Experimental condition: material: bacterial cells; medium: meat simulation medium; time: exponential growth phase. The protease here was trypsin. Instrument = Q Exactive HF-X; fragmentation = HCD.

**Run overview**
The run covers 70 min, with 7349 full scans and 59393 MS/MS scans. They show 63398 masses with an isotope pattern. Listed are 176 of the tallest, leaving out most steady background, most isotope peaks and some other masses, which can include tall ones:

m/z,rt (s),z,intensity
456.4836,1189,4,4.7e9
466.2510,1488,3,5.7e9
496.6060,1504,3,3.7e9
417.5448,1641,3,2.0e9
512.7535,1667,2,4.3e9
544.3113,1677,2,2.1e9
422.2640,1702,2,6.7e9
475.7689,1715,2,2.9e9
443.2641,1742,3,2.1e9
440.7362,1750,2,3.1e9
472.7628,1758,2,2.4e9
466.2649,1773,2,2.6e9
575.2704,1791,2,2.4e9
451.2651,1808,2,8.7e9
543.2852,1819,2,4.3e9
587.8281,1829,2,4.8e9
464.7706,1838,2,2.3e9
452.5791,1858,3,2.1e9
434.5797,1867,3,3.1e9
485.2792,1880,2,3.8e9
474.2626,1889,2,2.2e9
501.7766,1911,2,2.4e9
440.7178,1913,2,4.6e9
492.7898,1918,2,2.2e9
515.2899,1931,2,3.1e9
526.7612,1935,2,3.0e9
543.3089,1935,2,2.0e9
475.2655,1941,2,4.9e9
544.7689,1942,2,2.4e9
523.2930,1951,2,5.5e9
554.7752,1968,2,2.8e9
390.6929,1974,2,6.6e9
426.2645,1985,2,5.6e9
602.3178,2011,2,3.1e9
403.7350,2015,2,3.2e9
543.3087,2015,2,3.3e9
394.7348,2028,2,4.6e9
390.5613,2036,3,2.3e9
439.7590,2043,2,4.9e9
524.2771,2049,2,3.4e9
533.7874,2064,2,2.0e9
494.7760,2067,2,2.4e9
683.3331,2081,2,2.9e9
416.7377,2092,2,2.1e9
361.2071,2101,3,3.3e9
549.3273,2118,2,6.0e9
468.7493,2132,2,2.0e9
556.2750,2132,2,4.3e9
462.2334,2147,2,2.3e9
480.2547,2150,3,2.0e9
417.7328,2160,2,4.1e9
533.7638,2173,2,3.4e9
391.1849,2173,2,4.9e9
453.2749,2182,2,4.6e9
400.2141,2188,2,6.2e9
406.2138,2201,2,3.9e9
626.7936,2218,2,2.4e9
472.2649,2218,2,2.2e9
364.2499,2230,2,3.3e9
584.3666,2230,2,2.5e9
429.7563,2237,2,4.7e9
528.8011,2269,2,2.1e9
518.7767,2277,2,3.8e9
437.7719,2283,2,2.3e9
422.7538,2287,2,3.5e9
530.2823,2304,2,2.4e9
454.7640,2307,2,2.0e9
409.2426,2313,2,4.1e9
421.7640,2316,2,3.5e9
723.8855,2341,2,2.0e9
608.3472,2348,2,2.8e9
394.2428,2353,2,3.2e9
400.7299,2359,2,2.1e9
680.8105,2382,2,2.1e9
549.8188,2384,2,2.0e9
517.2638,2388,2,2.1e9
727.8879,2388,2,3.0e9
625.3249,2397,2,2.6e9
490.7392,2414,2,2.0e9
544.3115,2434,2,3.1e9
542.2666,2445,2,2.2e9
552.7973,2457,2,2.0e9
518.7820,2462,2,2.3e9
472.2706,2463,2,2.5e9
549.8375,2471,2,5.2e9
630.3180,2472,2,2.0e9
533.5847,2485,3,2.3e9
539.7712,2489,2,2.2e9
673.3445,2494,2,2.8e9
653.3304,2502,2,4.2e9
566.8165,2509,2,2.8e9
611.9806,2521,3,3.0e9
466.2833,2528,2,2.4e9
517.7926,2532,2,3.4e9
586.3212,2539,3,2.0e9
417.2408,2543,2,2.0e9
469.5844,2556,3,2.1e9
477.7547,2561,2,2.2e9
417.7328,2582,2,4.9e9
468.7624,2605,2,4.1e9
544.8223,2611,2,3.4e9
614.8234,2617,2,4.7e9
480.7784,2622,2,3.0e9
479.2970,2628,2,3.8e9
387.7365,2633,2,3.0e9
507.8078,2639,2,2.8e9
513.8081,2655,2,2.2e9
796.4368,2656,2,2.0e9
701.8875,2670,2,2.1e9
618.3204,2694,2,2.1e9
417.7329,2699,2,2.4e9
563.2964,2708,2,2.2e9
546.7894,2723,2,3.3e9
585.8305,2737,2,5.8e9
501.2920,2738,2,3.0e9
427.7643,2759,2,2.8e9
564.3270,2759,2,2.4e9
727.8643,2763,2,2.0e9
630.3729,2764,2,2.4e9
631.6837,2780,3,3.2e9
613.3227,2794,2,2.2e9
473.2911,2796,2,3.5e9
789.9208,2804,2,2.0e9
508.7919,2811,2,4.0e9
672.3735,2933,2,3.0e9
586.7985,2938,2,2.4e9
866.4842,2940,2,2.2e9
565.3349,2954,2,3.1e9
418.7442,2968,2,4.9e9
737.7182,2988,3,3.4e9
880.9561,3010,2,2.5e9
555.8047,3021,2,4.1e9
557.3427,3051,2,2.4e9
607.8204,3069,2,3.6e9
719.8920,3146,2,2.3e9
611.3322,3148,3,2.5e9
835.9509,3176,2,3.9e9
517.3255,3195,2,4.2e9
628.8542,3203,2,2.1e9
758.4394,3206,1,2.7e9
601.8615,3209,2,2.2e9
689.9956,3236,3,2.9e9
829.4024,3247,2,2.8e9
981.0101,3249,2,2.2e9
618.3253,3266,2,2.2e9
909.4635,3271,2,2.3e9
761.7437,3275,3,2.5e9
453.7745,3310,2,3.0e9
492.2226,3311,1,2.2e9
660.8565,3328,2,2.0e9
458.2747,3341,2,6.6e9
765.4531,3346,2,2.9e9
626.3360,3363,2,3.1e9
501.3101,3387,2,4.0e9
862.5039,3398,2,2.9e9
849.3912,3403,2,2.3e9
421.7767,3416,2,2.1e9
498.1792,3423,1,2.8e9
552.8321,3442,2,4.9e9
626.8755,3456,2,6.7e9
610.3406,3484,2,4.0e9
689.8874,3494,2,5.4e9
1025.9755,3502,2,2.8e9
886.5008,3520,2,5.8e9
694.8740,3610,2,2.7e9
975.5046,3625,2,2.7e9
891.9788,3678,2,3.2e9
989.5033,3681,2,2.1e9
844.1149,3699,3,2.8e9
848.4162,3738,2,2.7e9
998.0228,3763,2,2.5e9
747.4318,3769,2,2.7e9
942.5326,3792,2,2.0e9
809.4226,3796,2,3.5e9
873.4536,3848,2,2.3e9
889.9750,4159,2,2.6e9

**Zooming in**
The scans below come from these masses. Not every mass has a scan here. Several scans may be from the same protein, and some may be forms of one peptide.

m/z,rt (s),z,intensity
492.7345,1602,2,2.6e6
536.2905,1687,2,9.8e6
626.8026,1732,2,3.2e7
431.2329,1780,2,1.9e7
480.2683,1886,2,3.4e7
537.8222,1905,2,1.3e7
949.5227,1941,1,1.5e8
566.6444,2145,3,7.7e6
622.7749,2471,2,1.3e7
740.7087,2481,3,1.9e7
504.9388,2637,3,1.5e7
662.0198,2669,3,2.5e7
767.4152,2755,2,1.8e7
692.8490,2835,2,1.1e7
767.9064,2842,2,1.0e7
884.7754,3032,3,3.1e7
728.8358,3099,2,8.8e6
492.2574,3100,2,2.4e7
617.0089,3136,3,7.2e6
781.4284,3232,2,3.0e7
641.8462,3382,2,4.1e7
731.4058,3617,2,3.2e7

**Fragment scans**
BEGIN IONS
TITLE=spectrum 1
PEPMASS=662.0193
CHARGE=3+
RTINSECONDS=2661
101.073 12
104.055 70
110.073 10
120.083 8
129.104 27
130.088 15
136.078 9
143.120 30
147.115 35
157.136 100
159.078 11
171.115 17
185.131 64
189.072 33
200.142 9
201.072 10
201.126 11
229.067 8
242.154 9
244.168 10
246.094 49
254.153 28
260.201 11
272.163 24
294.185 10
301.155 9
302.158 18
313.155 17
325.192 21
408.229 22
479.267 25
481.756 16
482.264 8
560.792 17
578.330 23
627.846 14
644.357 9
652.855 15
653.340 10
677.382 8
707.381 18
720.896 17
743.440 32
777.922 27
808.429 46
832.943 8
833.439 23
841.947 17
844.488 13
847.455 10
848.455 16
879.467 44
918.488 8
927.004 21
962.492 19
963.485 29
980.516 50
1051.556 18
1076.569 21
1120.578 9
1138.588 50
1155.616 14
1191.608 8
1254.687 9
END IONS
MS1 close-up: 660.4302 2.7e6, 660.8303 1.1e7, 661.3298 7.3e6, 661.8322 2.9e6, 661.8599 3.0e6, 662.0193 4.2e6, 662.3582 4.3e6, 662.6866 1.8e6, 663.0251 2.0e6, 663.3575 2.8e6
Fragment matches: 104.06 imm(M), 1138.59 y11-NH3, 147.12 y1, 189.07 b2, 743.44 y7, 129.10 y1-H2O, 777.92 y15++, 833.44 y16-NH3++, 927.00 y18++, 302.16 b3, 1051.56 y10-NH3, 720.90 y14++, 841.95 y16++, 130.09 y1-NH3, 1155.62 y11, 627.85 y12++, 844.49 y8, 101.07 imm(Q), 110.07 imm(H), 1254.69 y12, 301.16 internal-NSV, 918.49 y18-NH3++, 677.38 y13++, 832.94 y16-H2O++
Peptide matches:
* MGLQNSVVSSHTPAELSVK (confidence 99%)
Source protein: tRNA and rRNA cytosine-C5-methylases (C122C_1801, A0ABM9UYB3)
Probable co-eluting peptide: ALSATATEVANFK, charge 2, m/z 661.86; its peaks: 185.13 b2, 272.16 b3, 294.19 y2, 408.23 y3, 479.27 y4, 707.38 y6, 808.43 y7, 879.47 y8, 980.52 y9

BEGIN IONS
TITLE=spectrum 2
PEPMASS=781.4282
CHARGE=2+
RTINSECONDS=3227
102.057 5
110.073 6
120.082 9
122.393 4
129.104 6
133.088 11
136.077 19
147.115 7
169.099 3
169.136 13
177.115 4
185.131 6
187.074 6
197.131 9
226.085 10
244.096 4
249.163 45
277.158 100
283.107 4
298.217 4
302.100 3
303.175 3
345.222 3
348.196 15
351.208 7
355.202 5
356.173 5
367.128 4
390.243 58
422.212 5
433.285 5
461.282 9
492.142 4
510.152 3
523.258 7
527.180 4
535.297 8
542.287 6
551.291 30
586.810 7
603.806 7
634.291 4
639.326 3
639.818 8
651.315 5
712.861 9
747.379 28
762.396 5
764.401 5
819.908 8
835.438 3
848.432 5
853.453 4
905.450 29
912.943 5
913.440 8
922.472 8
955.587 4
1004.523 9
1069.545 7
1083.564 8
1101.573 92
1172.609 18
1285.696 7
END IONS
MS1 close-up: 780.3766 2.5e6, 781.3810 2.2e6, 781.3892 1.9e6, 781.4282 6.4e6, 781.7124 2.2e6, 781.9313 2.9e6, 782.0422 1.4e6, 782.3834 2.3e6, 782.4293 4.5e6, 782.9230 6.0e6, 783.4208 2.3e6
Fragment matches: 277.16 b2, 1101.57 y11, 390.24 b3, 249.16 a2, 551.29 y11++, 905.45 y9, 747.38 y7, 136.08 imm(Y), 1172.61 y12, 348.20 internal-YLA, 169.14 internal-PV-CO, 197.13 internal-PV, 1004.52 y10, 461.28 b4, 1083.56 y11-H2O, 535.30 y5, 586.81 y12++, 147.12 y1, 1285.70 y13, 542.29 y11-H2O++, 129.10 y1-H2O, 185.13 internal-LA, 355.20 internal-PVGT, 848.43 y8, 433.29 a4, 422.21 y4, 169.10 internal-AP
Peptide matches:
* LYLAPVGTPDISGMK (confidence 99%)
Source protein: tRNA and rRNA cytosine-C5-methylases (C122C_1801, A0ABM9UYB3)

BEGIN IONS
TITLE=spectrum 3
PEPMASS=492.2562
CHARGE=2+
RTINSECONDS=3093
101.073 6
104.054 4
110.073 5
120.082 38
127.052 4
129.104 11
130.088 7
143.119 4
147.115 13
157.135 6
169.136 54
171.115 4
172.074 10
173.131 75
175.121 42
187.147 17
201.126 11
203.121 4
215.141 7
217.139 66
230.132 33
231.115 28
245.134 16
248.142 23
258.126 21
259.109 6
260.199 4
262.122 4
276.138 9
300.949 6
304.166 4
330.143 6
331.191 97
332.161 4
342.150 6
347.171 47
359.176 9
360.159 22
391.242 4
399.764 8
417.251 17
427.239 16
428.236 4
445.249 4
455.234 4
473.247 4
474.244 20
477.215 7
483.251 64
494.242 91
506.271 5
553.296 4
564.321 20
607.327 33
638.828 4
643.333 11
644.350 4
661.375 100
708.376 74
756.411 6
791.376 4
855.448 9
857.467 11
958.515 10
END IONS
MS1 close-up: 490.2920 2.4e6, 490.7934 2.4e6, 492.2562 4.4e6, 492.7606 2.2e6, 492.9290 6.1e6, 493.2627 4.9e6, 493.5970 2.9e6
Fragment matches: 494.24 y4, 708.38 y6, 483.25 prec-H2O++, 347.17 y3, 175.12 y1, 120.08 imm(F), 607.33 y5, 248.14 a2, 360.16 b3-NH3, 258.13 b2-H2O, 187.15 internal-TL-CO, 359.18 b3-H2O, 855.45 y7, 276.14 b2, 477.22 y4-NH3, 215.14 internal-TL, 101.07 a1, 259.11 b2-NH3, 330.14 y3-NH3, 791.38 b7-H2O, 304.17 y5++, 473.25 b4-NH3
Peptide matches:
* QFTLFGDR (confidence 99%)
Source protein: tRNA and rRNA cytosine-C5-methylases (C122C_1801, A0ABM9UYB3)
Probable co-eluting peptide: SLGNFTTIHDMLK, charge 3, m/z 492.93; its peaks: 147.12 y1, 201.13 b2, 260.20 y2, 391.24 y3, 506.27 y4, 643.33 y5, 756.41 y6, 857.47 y7, 958.52 y8

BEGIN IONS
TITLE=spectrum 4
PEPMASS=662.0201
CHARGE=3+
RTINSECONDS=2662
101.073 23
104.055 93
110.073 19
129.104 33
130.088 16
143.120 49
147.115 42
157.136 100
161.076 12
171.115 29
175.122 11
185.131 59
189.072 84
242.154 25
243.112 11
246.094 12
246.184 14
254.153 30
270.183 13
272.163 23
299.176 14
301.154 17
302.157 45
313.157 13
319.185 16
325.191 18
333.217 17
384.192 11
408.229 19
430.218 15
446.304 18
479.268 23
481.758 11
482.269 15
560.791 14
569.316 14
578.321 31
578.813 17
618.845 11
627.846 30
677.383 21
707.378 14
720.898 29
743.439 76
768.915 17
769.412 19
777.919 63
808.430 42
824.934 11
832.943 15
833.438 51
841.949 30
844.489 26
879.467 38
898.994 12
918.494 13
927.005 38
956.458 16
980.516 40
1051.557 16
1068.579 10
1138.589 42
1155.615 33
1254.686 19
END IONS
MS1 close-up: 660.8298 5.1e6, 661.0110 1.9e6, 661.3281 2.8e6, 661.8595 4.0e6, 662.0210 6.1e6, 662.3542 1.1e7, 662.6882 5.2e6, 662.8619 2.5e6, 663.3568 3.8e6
Same precursor as scan 1 and at about the same time. The peaks in common include scan 1's y11, y12, y12++, y13++, y14++, y15++, y16++ and y18++.
Fragment matches: 104.06 imm(M), 189.07 b2, 743.44 y7, 777.92 y15++, 833.44 y16-NH3++, 143.12 internal-GL-CO, 302.16 b3, 1138.59 y11-NH3, 147.12 y1, 927.01 y18++, 1155.62 y11, 129.10 y1-H2O, 627.85 y12++, 841.95 y16++, 171.12 internal-GL, 720.90 y14++, 844.49 y8, 242.15 internal-LQ, 101.07 imm(Q), 677.38 y13++, 1254.69 y12, 110.07 imm(H), 769.41 y15-NH3++, 446.30 y4, 333.22 y3, 301.15 internal-NSV, 768.92 y15-H2O++, 130.09 y1-NH3, 1051.56 y10-NH3, 832.94 y16-H2O++, 482.27 y9-H2O++, 430.22 b4, 246.18 y2, 299.18 internal-GLQ, 918.49 y18-NH3++, 161.08 a2, 618.85 y12-H2O++, 243.11 internal-QN, 1068.58 y10
Peptide matches:
* MGLQNSVVSSHTPAELSVK (confidence 99%)
Source protein: tRNA and rRNA cytosine-C5-methylases (C122C_1801, A0ABM9UYB3)
Probable co-eluting peptide: ALSATATEVANFK, charge 2, m/z 661.86; its peaks: 185.13 b2, 272.16 b3, 408.23 y3, 479.27 y4, 707.38 y6, 808.43 y7, 879.47 y8, 980.52 y9

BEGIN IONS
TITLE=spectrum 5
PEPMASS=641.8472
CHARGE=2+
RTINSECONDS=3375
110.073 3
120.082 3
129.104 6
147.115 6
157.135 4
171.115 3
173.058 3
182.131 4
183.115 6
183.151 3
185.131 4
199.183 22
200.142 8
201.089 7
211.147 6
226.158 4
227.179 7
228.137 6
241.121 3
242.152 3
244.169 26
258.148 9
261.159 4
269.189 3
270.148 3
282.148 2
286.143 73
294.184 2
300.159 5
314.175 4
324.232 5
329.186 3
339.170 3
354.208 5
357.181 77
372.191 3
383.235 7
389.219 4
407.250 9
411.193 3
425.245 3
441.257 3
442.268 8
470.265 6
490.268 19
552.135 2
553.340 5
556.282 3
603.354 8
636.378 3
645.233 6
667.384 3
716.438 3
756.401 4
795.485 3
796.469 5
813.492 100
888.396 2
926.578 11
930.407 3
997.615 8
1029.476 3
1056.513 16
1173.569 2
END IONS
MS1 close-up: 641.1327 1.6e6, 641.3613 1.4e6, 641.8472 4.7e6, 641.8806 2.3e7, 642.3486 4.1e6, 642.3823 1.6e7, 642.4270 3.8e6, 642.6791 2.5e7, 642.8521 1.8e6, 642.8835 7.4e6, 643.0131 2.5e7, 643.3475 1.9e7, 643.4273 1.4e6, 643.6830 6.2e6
Fragment matches: 199.18 a2, 1056.51 y9, 227.18 b2, 147.12 y1, 129.10 y1-H2O, 756.40 y6, 556.28 y4, 120.08 imm(F), 441.26 y3, 294.18 y2
Peptide matches:
* LLGNESIDFFK (confidence 90%)
Source protein: tRNA and rRNA cytosine-C5-methylases (C122C_1801, A0ABM9UYB3)
Probable co-eluting peptide: DGLAIPLITQNK, charge 2, m/z 641.88; its peaks: 173.06 b2, 261.16 y2, 286.14 b3, 357.18 b4, 389.22 y3, 470.27 b5, 490.27 y4, 603.35 y5, 716.44 y6, 813.49 y7, 926.58 y8, 997.62 y9

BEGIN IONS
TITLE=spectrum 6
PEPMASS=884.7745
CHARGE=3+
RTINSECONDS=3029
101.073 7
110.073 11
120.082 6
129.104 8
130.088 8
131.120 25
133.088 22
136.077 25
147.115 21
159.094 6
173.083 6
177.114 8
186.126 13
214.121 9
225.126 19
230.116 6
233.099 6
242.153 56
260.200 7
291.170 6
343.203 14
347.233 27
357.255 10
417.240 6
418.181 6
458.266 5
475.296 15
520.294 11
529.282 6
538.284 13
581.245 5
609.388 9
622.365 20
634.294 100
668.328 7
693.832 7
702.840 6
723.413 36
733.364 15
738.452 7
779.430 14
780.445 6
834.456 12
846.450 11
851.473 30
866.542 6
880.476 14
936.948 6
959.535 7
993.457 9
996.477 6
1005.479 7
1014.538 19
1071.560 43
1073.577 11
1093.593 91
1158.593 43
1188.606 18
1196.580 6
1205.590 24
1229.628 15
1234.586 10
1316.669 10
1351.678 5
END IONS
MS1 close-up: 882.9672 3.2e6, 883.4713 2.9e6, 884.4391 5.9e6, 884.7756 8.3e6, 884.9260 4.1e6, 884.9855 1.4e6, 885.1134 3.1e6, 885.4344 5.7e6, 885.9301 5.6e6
Fragment matches: 242.15 b2, 1071.56 y9, 1158.59 y10, 723.41 y6, 851.47 y7, 347.23 y3, 136.08 imm(Y), 1205.59 y21++, 147.12 y1, 622.37 y5, 1014.54 y8, 225.13 b2-NH3, 475.30 y4, 1229.63 y11, 779.43 b6, 343.20 b3, 538.28 internal-TWLH, 110.07 imm(H), 1316.67 y12, 129.10 y1-H2O, 130.09 y1-NH3, 101.07 imm(Q), 1005.48 y18++, 668.33 b11++, 260.20 y2, 120.08 imm(F), 159.09 imm(W), 529.28 b4, 702.84 b12-H2O++, 936.95 y17++, 230.12 internal-QT, 996.48 y18-H2O++, 1196.58 y21-H2O++, 458.27 y4-NH3
Peptide matches:
* IQTWLHPDQDTSASGYQTFQSLK as its M+1 isotope (confidence 99%)
Source protein: Cell division protein FtsW (C122C_1536, A0A9Q3XTG1)

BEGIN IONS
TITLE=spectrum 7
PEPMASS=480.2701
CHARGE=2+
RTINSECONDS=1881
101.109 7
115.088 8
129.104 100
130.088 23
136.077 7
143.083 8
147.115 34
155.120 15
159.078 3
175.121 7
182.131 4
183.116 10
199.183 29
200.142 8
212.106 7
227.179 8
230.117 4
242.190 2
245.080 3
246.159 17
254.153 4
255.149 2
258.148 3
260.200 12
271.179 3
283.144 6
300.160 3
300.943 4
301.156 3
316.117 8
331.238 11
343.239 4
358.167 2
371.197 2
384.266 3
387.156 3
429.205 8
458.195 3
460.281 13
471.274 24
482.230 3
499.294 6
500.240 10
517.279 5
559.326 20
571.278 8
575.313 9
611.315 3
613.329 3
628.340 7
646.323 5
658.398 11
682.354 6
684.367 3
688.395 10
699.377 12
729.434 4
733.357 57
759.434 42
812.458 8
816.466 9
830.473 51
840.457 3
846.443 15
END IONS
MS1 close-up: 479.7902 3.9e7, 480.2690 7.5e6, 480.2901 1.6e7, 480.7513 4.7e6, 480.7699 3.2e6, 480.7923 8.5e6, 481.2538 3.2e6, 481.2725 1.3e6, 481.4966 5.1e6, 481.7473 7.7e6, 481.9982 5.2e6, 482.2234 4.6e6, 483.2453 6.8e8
Fragment matches: 733.36 y6, 199.18 a2, 846.44 y7, 227.18 b2, 175.12 y1, 517.28 y4, 646.32 y5
Peptide matches:
* ILSENVER (confidence 98%)
Source protein: tRNA and rRNA cytosine-C5-methylases (C122C_1801, A0ABM9UYB3)

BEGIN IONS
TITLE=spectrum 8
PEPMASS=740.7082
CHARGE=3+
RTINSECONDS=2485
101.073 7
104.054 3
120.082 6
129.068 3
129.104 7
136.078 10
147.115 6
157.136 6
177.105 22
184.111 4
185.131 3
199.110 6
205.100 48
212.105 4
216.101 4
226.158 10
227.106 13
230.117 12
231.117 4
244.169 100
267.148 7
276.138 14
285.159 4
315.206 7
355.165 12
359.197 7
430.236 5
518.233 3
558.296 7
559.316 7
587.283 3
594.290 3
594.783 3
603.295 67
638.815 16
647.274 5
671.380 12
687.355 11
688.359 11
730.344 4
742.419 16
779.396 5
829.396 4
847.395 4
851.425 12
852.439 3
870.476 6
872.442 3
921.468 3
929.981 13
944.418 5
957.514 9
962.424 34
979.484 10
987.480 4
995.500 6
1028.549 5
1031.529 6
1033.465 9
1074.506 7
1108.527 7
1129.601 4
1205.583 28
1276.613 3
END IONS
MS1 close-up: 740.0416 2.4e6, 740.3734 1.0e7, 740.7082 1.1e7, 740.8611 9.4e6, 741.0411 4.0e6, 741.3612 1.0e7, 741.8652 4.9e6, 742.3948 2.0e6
Fragment matches: 688.36 y6 iso1, 687.36 y6, 136.08 imm(Y), 129.10 y1-H2O, 1074.51 y10, 101.07 imm(Q), 147.12 y1, 157.14 a2, 1031.53 b9, 872.44 y8, 185.13 b2
Peptide matches:
* AINKPQDTYISDGQPAWADK as its M+2 isotope (confidence 70%)
* something else (confidence 30%)
Source protein: tRNA and rRNA cytosine-C5-methylases (C122C_1801, A0ABM9UYB3), if the peptide is right

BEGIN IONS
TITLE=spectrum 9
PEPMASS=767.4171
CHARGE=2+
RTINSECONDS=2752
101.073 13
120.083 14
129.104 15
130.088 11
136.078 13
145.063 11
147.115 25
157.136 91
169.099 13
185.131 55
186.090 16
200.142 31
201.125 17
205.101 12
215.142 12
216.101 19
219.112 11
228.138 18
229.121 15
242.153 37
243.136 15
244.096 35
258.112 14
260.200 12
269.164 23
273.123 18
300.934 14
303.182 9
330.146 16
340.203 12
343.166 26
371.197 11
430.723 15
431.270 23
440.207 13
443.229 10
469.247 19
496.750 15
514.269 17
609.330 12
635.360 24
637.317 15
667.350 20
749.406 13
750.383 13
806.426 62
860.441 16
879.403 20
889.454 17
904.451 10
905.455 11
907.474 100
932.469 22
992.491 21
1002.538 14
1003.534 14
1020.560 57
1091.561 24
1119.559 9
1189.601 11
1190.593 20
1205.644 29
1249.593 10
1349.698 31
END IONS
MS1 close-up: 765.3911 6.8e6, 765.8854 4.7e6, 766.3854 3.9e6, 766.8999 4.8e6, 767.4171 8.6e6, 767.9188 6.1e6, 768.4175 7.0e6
Fragment matches: 907.47 y9, 157.14 a2, 806.43 y8, 1020.56 y10, 185.13 b2, 242.15 b3, 200.14 internal-NL-CO, 1349.70 y14, 1205.64 y12, 147.12 y1, 635.36 y6, 431.27 y4, 228.14 internal-NL, 273.12 internal-SGQ, 514.27 b6, 330.15 internal-GSGQ, 186.09 internal-GQ, 129.10 y1-H2O, 1003.53 y10-NH3, 120.08 imm(F), 749.41 y7, 101.07 imm(Q), 260.20 y2, 215.14 internal-LT, 205.10 internal-GF, 145.06 internal-GS, 130.09 y1-NH3
Peptide matches:
* AIGSGQLTGNGFGNLK (confidence 99%)
Source protein: Cell division protein FtsW (C122C_1536, A0A9Q3XTG1)

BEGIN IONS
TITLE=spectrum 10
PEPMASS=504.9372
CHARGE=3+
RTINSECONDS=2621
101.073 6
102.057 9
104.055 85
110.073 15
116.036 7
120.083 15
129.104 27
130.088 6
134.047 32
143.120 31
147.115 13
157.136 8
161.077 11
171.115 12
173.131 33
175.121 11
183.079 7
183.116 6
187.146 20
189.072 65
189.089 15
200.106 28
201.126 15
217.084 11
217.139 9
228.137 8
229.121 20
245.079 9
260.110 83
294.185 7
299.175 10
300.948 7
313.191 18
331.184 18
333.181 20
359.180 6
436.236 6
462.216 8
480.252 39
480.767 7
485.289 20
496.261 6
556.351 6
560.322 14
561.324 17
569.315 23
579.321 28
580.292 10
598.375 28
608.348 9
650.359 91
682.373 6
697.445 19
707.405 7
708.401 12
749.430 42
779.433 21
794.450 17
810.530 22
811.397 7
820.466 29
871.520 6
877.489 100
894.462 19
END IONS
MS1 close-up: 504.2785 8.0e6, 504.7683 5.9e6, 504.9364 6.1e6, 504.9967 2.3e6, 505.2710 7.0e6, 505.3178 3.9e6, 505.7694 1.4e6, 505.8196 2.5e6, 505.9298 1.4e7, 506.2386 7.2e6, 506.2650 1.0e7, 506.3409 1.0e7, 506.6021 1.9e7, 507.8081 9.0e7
Fragment matches: 104.06 imm(M), 134.05 y1, 569.32 b10++, 110.07 imm(H), 245.08 y2-H2O, 116.04 y1-H2O, 556.35 b5, 871.52 b8
Peptide matches:
* KLVSQLMAHEIED (confidence 55%)
* something else (confidence 45%)
Source protein: UPF0122 protein C122C_0509 (C122C_0509, A0A9Q3SWZ3), if the peptide is right

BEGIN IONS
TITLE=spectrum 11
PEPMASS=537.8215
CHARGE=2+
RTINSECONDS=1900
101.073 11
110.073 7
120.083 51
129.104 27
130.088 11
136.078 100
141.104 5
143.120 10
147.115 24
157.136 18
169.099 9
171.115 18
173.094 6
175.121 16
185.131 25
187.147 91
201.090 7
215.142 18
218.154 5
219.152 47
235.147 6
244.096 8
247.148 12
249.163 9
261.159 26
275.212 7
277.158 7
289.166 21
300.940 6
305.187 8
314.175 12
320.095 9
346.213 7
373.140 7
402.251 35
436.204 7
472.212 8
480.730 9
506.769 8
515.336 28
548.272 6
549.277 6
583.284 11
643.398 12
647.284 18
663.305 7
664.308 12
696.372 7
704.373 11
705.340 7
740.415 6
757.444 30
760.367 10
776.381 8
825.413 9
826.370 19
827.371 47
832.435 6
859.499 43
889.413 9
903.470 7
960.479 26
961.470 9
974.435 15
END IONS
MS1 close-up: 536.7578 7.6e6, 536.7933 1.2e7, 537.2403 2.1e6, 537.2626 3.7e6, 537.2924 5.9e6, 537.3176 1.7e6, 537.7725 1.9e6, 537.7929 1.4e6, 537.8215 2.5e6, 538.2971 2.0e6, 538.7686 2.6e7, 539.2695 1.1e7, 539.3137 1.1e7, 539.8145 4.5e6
Fragment matches: no ion series assigned
Peptide matches: not identified

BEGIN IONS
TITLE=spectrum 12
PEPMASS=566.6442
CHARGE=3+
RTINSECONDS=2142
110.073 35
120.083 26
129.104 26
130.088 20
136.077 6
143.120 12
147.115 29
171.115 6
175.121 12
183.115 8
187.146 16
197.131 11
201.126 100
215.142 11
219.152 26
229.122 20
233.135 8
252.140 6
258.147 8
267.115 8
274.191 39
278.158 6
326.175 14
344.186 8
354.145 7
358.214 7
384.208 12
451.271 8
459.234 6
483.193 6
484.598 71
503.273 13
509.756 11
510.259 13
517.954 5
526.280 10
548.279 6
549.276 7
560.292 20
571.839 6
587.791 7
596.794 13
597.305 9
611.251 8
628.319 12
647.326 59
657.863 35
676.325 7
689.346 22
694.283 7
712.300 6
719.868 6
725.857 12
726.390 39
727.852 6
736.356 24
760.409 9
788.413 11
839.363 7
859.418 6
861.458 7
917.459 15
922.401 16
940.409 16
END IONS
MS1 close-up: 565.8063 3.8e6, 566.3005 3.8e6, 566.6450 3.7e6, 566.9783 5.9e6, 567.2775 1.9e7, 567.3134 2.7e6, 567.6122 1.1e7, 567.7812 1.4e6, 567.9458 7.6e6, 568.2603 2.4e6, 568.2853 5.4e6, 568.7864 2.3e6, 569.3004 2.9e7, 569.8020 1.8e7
Fragment matches: 201.13 y4-NH3++, 484.60 y14+++, 726.39 y14++, 657.86 y13++, 110.07 imm(H), 147.12 y1, 129.10 y1-H2O, 120.08 imm(F), 219.15 a2, 130.09 y1-NH3, 560.29 b10-NH3++, 384.21 b3, 719.87 b14++, 571.84 y11++
Peptide matches:
* FVHGDVIRPDSGASLK (confidence 85%)
* something else (confidence 15%)
Source protein: tRNA and rRNA cytosine-C5-methylases (C122C_1801, A0ABM9UYB3)

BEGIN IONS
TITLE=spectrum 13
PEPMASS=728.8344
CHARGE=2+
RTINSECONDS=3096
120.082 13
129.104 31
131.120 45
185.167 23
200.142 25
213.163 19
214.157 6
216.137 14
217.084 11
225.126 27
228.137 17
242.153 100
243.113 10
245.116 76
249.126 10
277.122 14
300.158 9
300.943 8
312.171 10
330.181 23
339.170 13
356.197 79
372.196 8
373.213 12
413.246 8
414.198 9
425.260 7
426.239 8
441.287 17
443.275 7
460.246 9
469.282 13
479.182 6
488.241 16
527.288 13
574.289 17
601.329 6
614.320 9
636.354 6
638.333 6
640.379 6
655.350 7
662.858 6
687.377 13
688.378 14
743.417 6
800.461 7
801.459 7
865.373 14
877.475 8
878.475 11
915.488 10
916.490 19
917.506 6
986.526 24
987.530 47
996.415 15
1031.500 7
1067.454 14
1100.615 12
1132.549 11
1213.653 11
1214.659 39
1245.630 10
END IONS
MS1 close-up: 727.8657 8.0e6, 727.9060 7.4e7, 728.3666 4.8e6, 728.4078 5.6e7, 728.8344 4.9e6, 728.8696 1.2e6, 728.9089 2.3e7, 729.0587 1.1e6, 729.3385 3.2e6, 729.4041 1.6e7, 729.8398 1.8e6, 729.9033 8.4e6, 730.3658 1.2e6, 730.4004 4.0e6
Fragment matches: 996.42 y8, 1067.45 y9, 277.12 b2, 865.37 y7, 120.08 imm(F), 249.13 a2, 372.20 b3-H2O
Peptide matches:
* EFLAMTEEMAER (confidence 90%)
Source protein: Fe-S cluster assembly ATPase SufC (sufC, A0AB35G1G2)

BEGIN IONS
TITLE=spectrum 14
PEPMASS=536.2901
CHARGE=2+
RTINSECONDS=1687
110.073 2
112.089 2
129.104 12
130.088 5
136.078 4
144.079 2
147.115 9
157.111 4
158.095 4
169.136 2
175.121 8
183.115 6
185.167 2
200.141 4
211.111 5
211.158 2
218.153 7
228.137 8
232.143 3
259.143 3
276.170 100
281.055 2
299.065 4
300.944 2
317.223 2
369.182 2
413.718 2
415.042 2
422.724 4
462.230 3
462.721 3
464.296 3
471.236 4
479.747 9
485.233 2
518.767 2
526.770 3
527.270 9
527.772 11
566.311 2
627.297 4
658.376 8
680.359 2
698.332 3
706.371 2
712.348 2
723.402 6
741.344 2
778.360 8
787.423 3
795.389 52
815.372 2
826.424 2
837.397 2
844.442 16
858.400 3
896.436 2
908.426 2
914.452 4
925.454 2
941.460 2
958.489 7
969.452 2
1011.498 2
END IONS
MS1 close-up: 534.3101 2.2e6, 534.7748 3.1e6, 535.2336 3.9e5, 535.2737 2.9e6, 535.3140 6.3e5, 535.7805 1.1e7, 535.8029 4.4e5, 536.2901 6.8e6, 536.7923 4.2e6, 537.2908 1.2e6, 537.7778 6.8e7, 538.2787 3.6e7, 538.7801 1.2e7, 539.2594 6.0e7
Fragment matches: 844.44 y8, 129.10 y1-H2O, 527.77 prec-NH3++, 147.12 y1, 479.75 y9++, 228.14 b2, 658.38 y6, 958.49 y9, 218.15 y2, 211.11 b2-NH3, 130.09 y1-NH3, 422.72 y8++, 200.14 a2, 471.24 y9-NH3++, 464.30 y4, 787.42 y7, 941.46 y9-NH3, 317.22 y3, 110.07 imm(H), 413.72 y8-H2O++, 837.40 b8-NH3
Peptide matches:
* LNGEGHFVAK (confidence 99%)
Source protein: tRNA and rRNA cytosine-C5-methylases (C122C_1801, A0ABM9UYB3)
Probable co-eluting peptide: RVFYNDTR, charge 2, m/z 535.78; its peaks: 175.12 y1, 276.17 y2, 680.36 b5, 795.39 b6, 896.44 b7, 914.45 y7

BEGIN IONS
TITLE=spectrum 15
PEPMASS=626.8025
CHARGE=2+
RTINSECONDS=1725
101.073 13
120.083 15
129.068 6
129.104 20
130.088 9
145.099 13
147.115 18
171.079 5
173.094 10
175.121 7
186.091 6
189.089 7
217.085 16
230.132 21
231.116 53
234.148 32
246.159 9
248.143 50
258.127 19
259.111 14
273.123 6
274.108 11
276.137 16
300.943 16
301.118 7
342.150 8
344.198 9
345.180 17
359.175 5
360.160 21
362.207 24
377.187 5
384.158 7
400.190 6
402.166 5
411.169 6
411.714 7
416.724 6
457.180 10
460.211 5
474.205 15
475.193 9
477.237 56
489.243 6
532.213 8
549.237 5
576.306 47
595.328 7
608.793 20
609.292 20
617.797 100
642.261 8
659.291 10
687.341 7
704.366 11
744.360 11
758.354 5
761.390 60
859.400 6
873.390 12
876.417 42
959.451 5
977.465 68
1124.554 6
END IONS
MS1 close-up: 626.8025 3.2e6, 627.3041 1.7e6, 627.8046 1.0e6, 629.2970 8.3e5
Fragment matches: 617.80 prec-H2O++, 977.47 y9, 761.39 y7, 477.24 y4, 248.14 a2, 576.31 y5, 876.42 y8, 234.15 y2, 362.21 y3, 360.16 b3-NH3, 129.10 y1-H2O, 258.13 b2-H2O, 147.12 y1, 345.18 y3-NH3, 217.09 internal-TD, 276.14 b2, 474.21 b4-H2O, 120.08 imm(F), 259.11 b2-NH3, 101.07 a1, 873.39 b8-H2O, 744.36 y7-NH3, 274.11 internal-TDG, 704.37 y6, 659.29 b6-H2O, 344.20 y3-H2O, 130.09 y1-NH3, 475.19 b4-NH3, 532.21 b5-NH3, 301.12 internal-DGQ, 189.09 internal-TD-CO, 687.34 y6-NH3, 186.09 internal-GQ, 400.19 internal-DGQV, 359.18 b3-H2O, 460.21 y4-NH3, 959.45 y9-H2O, 758.35 b7-H2O, 402.17 internal-TDGQ, 377.19 b3, 549.24 b5
Peptide matches:
* QFTDGQVDQSK (confidence 99%)
Source protein: tRNA and rRNA cytosine-C5-methylases (C122C_1801, A0ABM9UYB3)

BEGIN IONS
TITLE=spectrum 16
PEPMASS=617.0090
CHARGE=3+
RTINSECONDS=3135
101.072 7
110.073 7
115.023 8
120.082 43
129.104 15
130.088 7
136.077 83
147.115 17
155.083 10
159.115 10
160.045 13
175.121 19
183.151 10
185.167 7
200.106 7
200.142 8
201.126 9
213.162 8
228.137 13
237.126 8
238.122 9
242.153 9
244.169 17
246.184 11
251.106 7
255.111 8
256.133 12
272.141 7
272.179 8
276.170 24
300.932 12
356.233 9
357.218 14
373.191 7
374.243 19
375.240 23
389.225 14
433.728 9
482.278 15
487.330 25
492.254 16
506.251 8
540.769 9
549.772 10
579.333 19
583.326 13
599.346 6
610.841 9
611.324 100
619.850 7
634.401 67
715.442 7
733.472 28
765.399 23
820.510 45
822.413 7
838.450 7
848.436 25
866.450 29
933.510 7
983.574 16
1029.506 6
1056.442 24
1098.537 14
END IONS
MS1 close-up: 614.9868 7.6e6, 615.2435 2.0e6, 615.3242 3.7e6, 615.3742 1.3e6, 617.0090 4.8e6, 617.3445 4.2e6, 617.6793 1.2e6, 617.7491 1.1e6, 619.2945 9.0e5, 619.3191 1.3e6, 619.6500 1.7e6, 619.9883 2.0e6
Fragment matches: no ion series assigned
Peptide matches: none found

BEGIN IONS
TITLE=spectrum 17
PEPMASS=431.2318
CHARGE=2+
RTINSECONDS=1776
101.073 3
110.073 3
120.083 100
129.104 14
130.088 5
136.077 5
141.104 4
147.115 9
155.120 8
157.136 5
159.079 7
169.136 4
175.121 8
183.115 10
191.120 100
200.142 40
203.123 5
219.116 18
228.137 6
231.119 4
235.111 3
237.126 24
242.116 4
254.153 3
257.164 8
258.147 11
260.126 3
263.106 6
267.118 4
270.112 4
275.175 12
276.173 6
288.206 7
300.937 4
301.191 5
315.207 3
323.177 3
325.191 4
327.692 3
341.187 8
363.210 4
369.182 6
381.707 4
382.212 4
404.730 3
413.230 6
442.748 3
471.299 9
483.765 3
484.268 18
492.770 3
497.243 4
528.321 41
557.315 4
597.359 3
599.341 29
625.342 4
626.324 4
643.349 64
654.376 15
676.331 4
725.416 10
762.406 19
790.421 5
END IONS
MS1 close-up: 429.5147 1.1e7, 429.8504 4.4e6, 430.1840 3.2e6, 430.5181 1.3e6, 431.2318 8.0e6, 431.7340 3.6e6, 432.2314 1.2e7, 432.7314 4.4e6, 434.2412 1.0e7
Fragment matches: 120.08 imm(F), 191.12 a2, 643.35 y6, 528.32 y5, 200.14 internal-VQ-CO, 219.12 b2, 129.10 y1-H2O, 275.18 y2, 258.15 y2-NH3, 471.30 y4, 147.12 y1, 257.16 y2-H2O, 369.18 internal-DGPV, 263.11 internal-FD, 228.14 internal-VQ, 790.42 y7, 130.09 y1-NH3, 382.21 internal-GPVQ, 325.19 internal-PVQ, 270.11 internal-DGP, 625.34 y6-H2O, 626.32 y6-NH3, 235.11 internal-FD-CO, 254.15 internal-GPV, 101.07 imm(Q)
Peptide matches:
* AFDGPVQK (confidence 99%)
Source protein: tRNA and rRNA cytosine-C5-methylases (C122C_1801, A0ABM9UYB3)

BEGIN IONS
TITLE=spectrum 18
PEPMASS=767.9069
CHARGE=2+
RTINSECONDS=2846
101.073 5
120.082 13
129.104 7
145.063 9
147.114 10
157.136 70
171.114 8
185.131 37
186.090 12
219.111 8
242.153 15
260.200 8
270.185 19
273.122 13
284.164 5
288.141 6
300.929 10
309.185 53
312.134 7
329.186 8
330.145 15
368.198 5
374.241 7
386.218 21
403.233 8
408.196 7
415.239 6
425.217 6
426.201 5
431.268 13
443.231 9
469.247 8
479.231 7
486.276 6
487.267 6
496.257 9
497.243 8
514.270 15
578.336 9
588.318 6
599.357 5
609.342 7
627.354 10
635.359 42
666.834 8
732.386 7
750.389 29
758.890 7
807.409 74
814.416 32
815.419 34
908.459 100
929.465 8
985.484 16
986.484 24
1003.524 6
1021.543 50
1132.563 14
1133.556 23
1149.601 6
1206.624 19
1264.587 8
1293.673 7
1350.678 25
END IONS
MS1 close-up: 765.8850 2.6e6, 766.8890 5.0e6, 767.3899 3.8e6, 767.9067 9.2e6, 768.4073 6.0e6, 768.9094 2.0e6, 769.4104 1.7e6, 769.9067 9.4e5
Compared with scan 9, the neutral mass is about 0.98 Da heavier. Shared peaks include scan 9's b2, b3, b6, y1, y2, y4 and y6. Moved by the same mass: scan 9's y7 to 750.39, y8 to 807.41, y9 to 908.46, y10 to 1021.54, y12 to 1206.62.
Fragment matches: 908.46 y9, 807.41 y8, 157.14 a2, 1021.54 y10, 635.36 y6, 185.13 b2, 750.39 y7, 1350.68 y14, 1206.62 y12, 242.15 b3, 330.15 internal-GSGQ, 514.27 b6, 273.12 internal-SGQ, 120.08 imm(F), 431.27 y4, 186.09 internal-GQ, 627.35 b7, 147.11 y1, 496.26 b6-H2O, 145.06 internal-GS, 578.34 y5, 329.19 b4, 260.20 y2, 171.11 internal-IG, 497.24 b6-NH3, 666.83 y14-H2O++, 129.10 y1-H2O, 374.24 y3, 732.39 y15++, 609.34 b7-H2O, 1003.52 y10-H2O, 1149.60 y11, 486.28 a6, 599.36 a7, 101.07 imm(Q), 368.20 b5-H2O
Peptide matches:
* AIGSGQLTGN(+0.98)GFGNLK (confidence 99%)
Source protein: Cell division protein FtsW (C122C_1536, A0A9Q3XTG1)

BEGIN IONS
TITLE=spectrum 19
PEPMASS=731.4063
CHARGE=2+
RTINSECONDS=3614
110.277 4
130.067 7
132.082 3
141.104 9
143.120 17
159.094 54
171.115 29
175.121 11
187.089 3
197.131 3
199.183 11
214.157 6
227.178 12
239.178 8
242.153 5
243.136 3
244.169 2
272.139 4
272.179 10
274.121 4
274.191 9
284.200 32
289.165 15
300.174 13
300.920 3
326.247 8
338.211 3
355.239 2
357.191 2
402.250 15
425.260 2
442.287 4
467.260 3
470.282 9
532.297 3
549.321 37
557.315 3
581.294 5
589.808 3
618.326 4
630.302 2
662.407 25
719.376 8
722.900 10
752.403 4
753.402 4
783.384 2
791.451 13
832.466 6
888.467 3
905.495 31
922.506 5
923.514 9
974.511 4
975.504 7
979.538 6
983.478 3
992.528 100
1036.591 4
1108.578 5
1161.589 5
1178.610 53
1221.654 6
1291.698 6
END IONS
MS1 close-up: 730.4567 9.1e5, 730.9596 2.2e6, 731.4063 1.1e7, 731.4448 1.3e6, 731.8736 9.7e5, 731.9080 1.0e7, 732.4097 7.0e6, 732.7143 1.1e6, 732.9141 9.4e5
Fragment matches: 992.53 y8, 159.09 imm(W), 1178.61 y9, 549.32 y4, 284.20 b3, 905.50 y7, 171.12 b2, 662.41 y5, 143.12 a2, 402.25 y3, 289.17 y2, 791.45 y6, 300.17 internal-LW, 227.18 internal-LL, 175.12 y1, 199.18 internal-LL-CO, 272.18 internal-LW-CO, 470.28 b4, 975.50 y8-NH3, 1291.70 y10, 581.29 y9-NH3++, 1161.59 y9-NH3, 974.51 y8-H2O, 274.12 internal-WS, 442.29 a4, 272.14 y2-NH3, 243.14 internal-EI, 589.81 y9++, 532.30 y4-NH3, 888.47 y7-NH3, 557.32 b5, 783.38 b7-NH3
Peptide matches:
* GLLWSNEIFLNR (confidence 99%)
Source protein: tRNA and rRNA cytosine-C5-methylases (C122C_1801, A0ABM9UYB3)
Probable co-eluting peptide: QLLEFLTSAADVR, charge 2, m/z 731.91; its peaks: 242.15 b2, 274.19 y2, 355.24 b3, 618.33 y6, 719.38 y7, 832.47 y8, 979.54 y9, 1108.58 y10

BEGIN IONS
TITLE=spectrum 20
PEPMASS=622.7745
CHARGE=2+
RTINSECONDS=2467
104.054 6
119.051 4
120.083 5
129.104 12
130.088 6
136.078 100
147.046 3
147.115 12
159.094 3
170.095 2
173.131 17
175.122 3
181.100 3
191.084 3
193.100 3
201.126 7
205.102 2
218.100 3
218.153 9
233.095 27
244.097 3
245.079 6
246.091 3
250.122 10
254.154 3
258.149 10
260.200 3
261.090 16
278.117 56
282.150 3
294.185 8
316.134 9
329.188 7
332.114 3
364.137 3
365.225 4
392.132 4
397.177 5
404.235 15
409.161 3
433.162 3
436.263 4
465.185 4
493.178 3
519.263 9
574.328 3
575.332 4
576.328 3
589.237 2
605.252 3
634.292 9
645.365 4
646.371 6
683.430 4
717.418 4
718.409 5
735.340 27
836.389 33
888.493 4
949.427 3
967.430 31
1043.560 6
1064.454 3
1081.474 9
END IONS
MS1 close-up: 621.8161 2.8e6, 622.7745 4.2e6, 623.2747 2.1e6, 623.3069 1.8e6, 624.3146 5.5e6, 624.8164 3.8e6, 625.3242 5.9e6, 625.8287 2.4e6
Fragment matches: 136.08 imm(Y), 278.12 b2, 836.39 y7, 967.43 y8, 735.34 y6, 261.09 b2-NH3, 404.24 y3, 147.12 y1, 129.10 y1-H2O, 250.12 a2, 634.29 y5, 1081.47 y9, 218.15 y2, 519.26 y4, 201.13 y2-NH3, 130.09 y1-NH3, 104.05 imm(M), 392.13 b3-NH3, 409.16 b3, 1064.45 y9-NH3, 159.09 imm(W), 433.16 internal-TTDD, 332.11 internal-TDD, 949.43 y8-H2O, 493.18 b4-NH3
Peptide matches:
* YNMTTDDWAK (confidence 99%)
Source protein: tRNA and rRNA cytosine-C5-methylases (C122C_1801, A0ABM9UYB3)

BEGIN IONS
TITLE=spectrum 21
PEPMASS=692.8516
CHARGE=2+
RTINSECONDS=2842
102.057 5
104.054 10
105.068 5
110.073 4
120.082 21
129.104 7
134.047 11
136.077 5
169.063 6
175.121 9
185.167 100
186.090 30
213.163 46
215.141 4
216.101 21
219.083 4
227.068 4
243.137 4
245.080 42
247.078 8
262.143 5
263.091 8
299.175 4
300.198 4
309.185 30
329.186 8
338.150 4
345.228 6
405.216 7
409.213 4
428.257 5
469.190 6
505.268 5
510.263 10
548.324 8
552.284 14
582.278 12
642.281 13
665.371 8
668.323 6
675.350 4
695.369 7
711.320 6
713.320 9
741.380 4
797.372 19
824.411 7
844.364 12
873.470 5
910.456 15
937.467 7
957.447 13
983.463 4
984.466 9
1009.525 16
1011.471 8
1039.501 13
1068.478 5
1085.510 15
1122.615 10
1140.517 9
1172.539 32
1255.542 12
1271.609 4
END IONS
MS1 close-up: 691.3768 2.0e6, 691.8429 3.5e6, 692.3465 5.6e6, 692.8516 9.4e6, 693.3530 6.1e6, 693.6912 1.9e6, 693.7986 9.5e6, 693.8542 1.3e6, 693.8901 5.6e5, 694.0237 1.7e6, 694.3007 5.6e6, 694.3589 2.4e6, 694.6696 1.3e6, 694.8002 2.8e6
Fragment matches: 185.17 a2, 213.16 b2, 245.08 y2-H2O, 1172.54 y10, 216.10 internal-SQ, 1009.53 b9, 1085.51 y9, 642.28 y5, 957.45 y8, 844.36 y7, 134.05 y1, 104.05 imm(M), 1122.62 b10, 713.32 y6, 263.09 y2, 329.19 internal-SQL, 469.19 internal-MAHE, 102.06 imm(E), 428.26 b4, 505.27 b9++, 1068.48 y9-NH3, 215.14 internal-EI-CO, 300.20 b3, 338.15 internal-AHE, 243.14 internal-EI, 110.07 imm(H), 1271.61 y11
Peptide matches:
* LVSQLMAHEIED (confidence 99%)
Source protein: UPF0122 protein C122C_0509 (C122C_0509, A0A9Q3SWZ3)

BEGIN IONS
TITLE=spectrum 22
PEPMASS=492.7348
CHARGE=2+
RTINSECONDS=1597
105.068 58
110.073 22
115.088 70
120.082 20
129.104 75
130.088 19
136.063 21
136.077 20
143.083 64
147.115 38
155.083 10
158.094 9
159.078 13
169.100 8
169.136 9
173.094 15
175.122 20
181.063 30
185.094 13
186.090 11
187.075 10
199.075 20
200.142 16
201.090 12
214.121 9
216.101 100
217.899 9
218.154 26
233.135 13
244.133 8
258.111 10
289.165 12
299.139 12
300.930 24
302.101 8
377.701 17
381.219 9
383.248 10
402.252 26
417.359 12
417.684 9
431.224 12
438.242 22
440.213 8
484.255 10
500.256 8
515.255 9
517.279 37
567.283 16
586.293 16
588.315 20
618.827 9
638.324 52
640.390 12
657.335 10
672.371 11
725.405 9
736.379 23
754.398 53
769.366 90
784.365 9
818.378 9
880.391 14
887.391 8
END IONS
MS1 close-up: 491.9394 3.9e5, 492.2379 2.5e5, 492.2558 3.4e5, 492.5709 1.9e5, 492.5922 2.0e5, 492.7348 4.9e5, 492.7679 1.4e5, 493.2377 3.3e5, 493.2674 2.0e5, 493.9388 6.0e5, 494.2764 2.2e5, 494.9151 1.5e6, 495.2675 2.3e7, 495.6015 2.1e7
Fragment matches: 216.10 b2, 769.37 y7, 129.10 y1-H2O, 638.32 y6, 147.12 y1, 218.15 y2, 438.24 y4, 199.08 b2-NH3, 136.08 imm(Y), 130.09 y1-NH3, 567.28 y5, 200.14 y2-H2O, 880.39 y8-NH3, 258.11 internal-AEG, 381.22 y3, 440.21 y8-H2O++
Peptide matches:
* SQMAEGYAK (confidence 99%)
Source protein: Arsenate reductase (C122C_0745, A0ABP2B944)

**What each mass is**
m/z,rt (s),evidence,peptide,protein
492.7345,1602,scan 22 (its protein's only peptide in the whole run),SQMAEGYAK,Arsenate reductase (A0ABP2B944) (rests on one peptide)
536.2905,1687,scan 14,LNGEGHFVAK,tRNA and rRNA cytosine-C5-methylases (A0ABM9UYB3)
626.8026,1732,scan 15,QFTDGQVDQSK,tRNA and rRNA cytosine-C5-methylases (A0ABM9UYB3)
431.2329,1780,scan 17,AFDGPVQK,tRNA and rRNA cytosine-C5-methylases (A0ABM9UYB3)
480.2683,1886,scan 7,ILSENVER,tRNA and rRNA cytosine-C5-methylases (A0ABM9UYB3)
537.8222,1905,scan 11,no label,-
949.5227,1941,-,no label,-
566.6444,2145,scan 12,FVHGDVIRPDSGASLK,tRNA and rRNA cytosine-C5-methylases (A0ABM9UYB3)
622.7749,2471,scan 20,YNMTTDDWAK,tRNA and rRNA cytosine-C5-methylases (A0ABM9UYB3)
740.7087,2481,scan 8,AINKPQDTYISDGQPAWADK as its M+2 isotope (uncertain),"tRNA and rRNA cytosine-C5-methylases (A0ABM9UYB3), if the peptide is right"
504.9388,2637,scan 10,KLVSQLMAHEIED (uncertain),"UPF0122 protein C122C_0509 (A0A9Q3SWZ3), if the peptide is right"
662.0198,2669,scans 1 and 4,MGLQNSVVSSHTPAELSVK,tRNA and rRNA cytosine-C5-methylases (A0ABM9UYB3)
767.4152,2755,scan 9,AIGSGQLTGNGFGNLK,Cell division protein FtsW (A0A9Q3XTG1)
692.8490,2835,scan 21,LVSQLMAHEIED,UPF0122 protein C122C_0509 (A0A9Q3SWZ3)
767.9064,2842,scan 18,AIGSGQLTGN(+0.98)GFGNLK,Cell division protein FtsW (A0A9Q3XTG1)
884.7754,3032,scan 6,IQTWLHPDQDTSASGYQTFQSLK as its M+1 isotope,Cell division protein FtsW (A0A9Q3XTG1)
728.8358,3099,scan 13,EFLAMTEEMAER,sufC
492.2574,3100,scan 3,QFTLFGDR,tRNA and rRNA cytosine-C5-methylases (A0ABM9UYB3)
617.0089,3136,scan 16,no label,-
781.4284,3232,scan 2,LYLAPVGTPDISGMK,tRNA and rRNA cytosine-C5-methylases (A0ABM9UYB3)
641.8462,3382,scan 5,LLGNESIDFFK,tRNA and rRNA cytosine-C5-methylases (A0ABM9UYB3)
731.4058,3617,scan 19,GLLWSNEIFLNR,tRNA and rRNA cytosine-C5-methylases (A0ABM9UYB3)

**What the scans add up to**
- Scans 1, 2, 3, 4, 5, 7, 12, 14, 15, 17, 19 and 20: 11 peptides of tRNA and rRNA cytosine-C5-methylases (C122C_1801, A0ABM9UYB3). These scans cover residues 15-33, 122-133, 136-162, 271-281, 299-308, 355-377 and 412-437 of its 485 residues. Scan 8 may belong here too.
- Scans 6, 9 and 18: 2 peptides of Cell division protein FtsW (C122C_1536, A0A9Q3XTG1). These scans cover residues 245-283 of its 406 residues.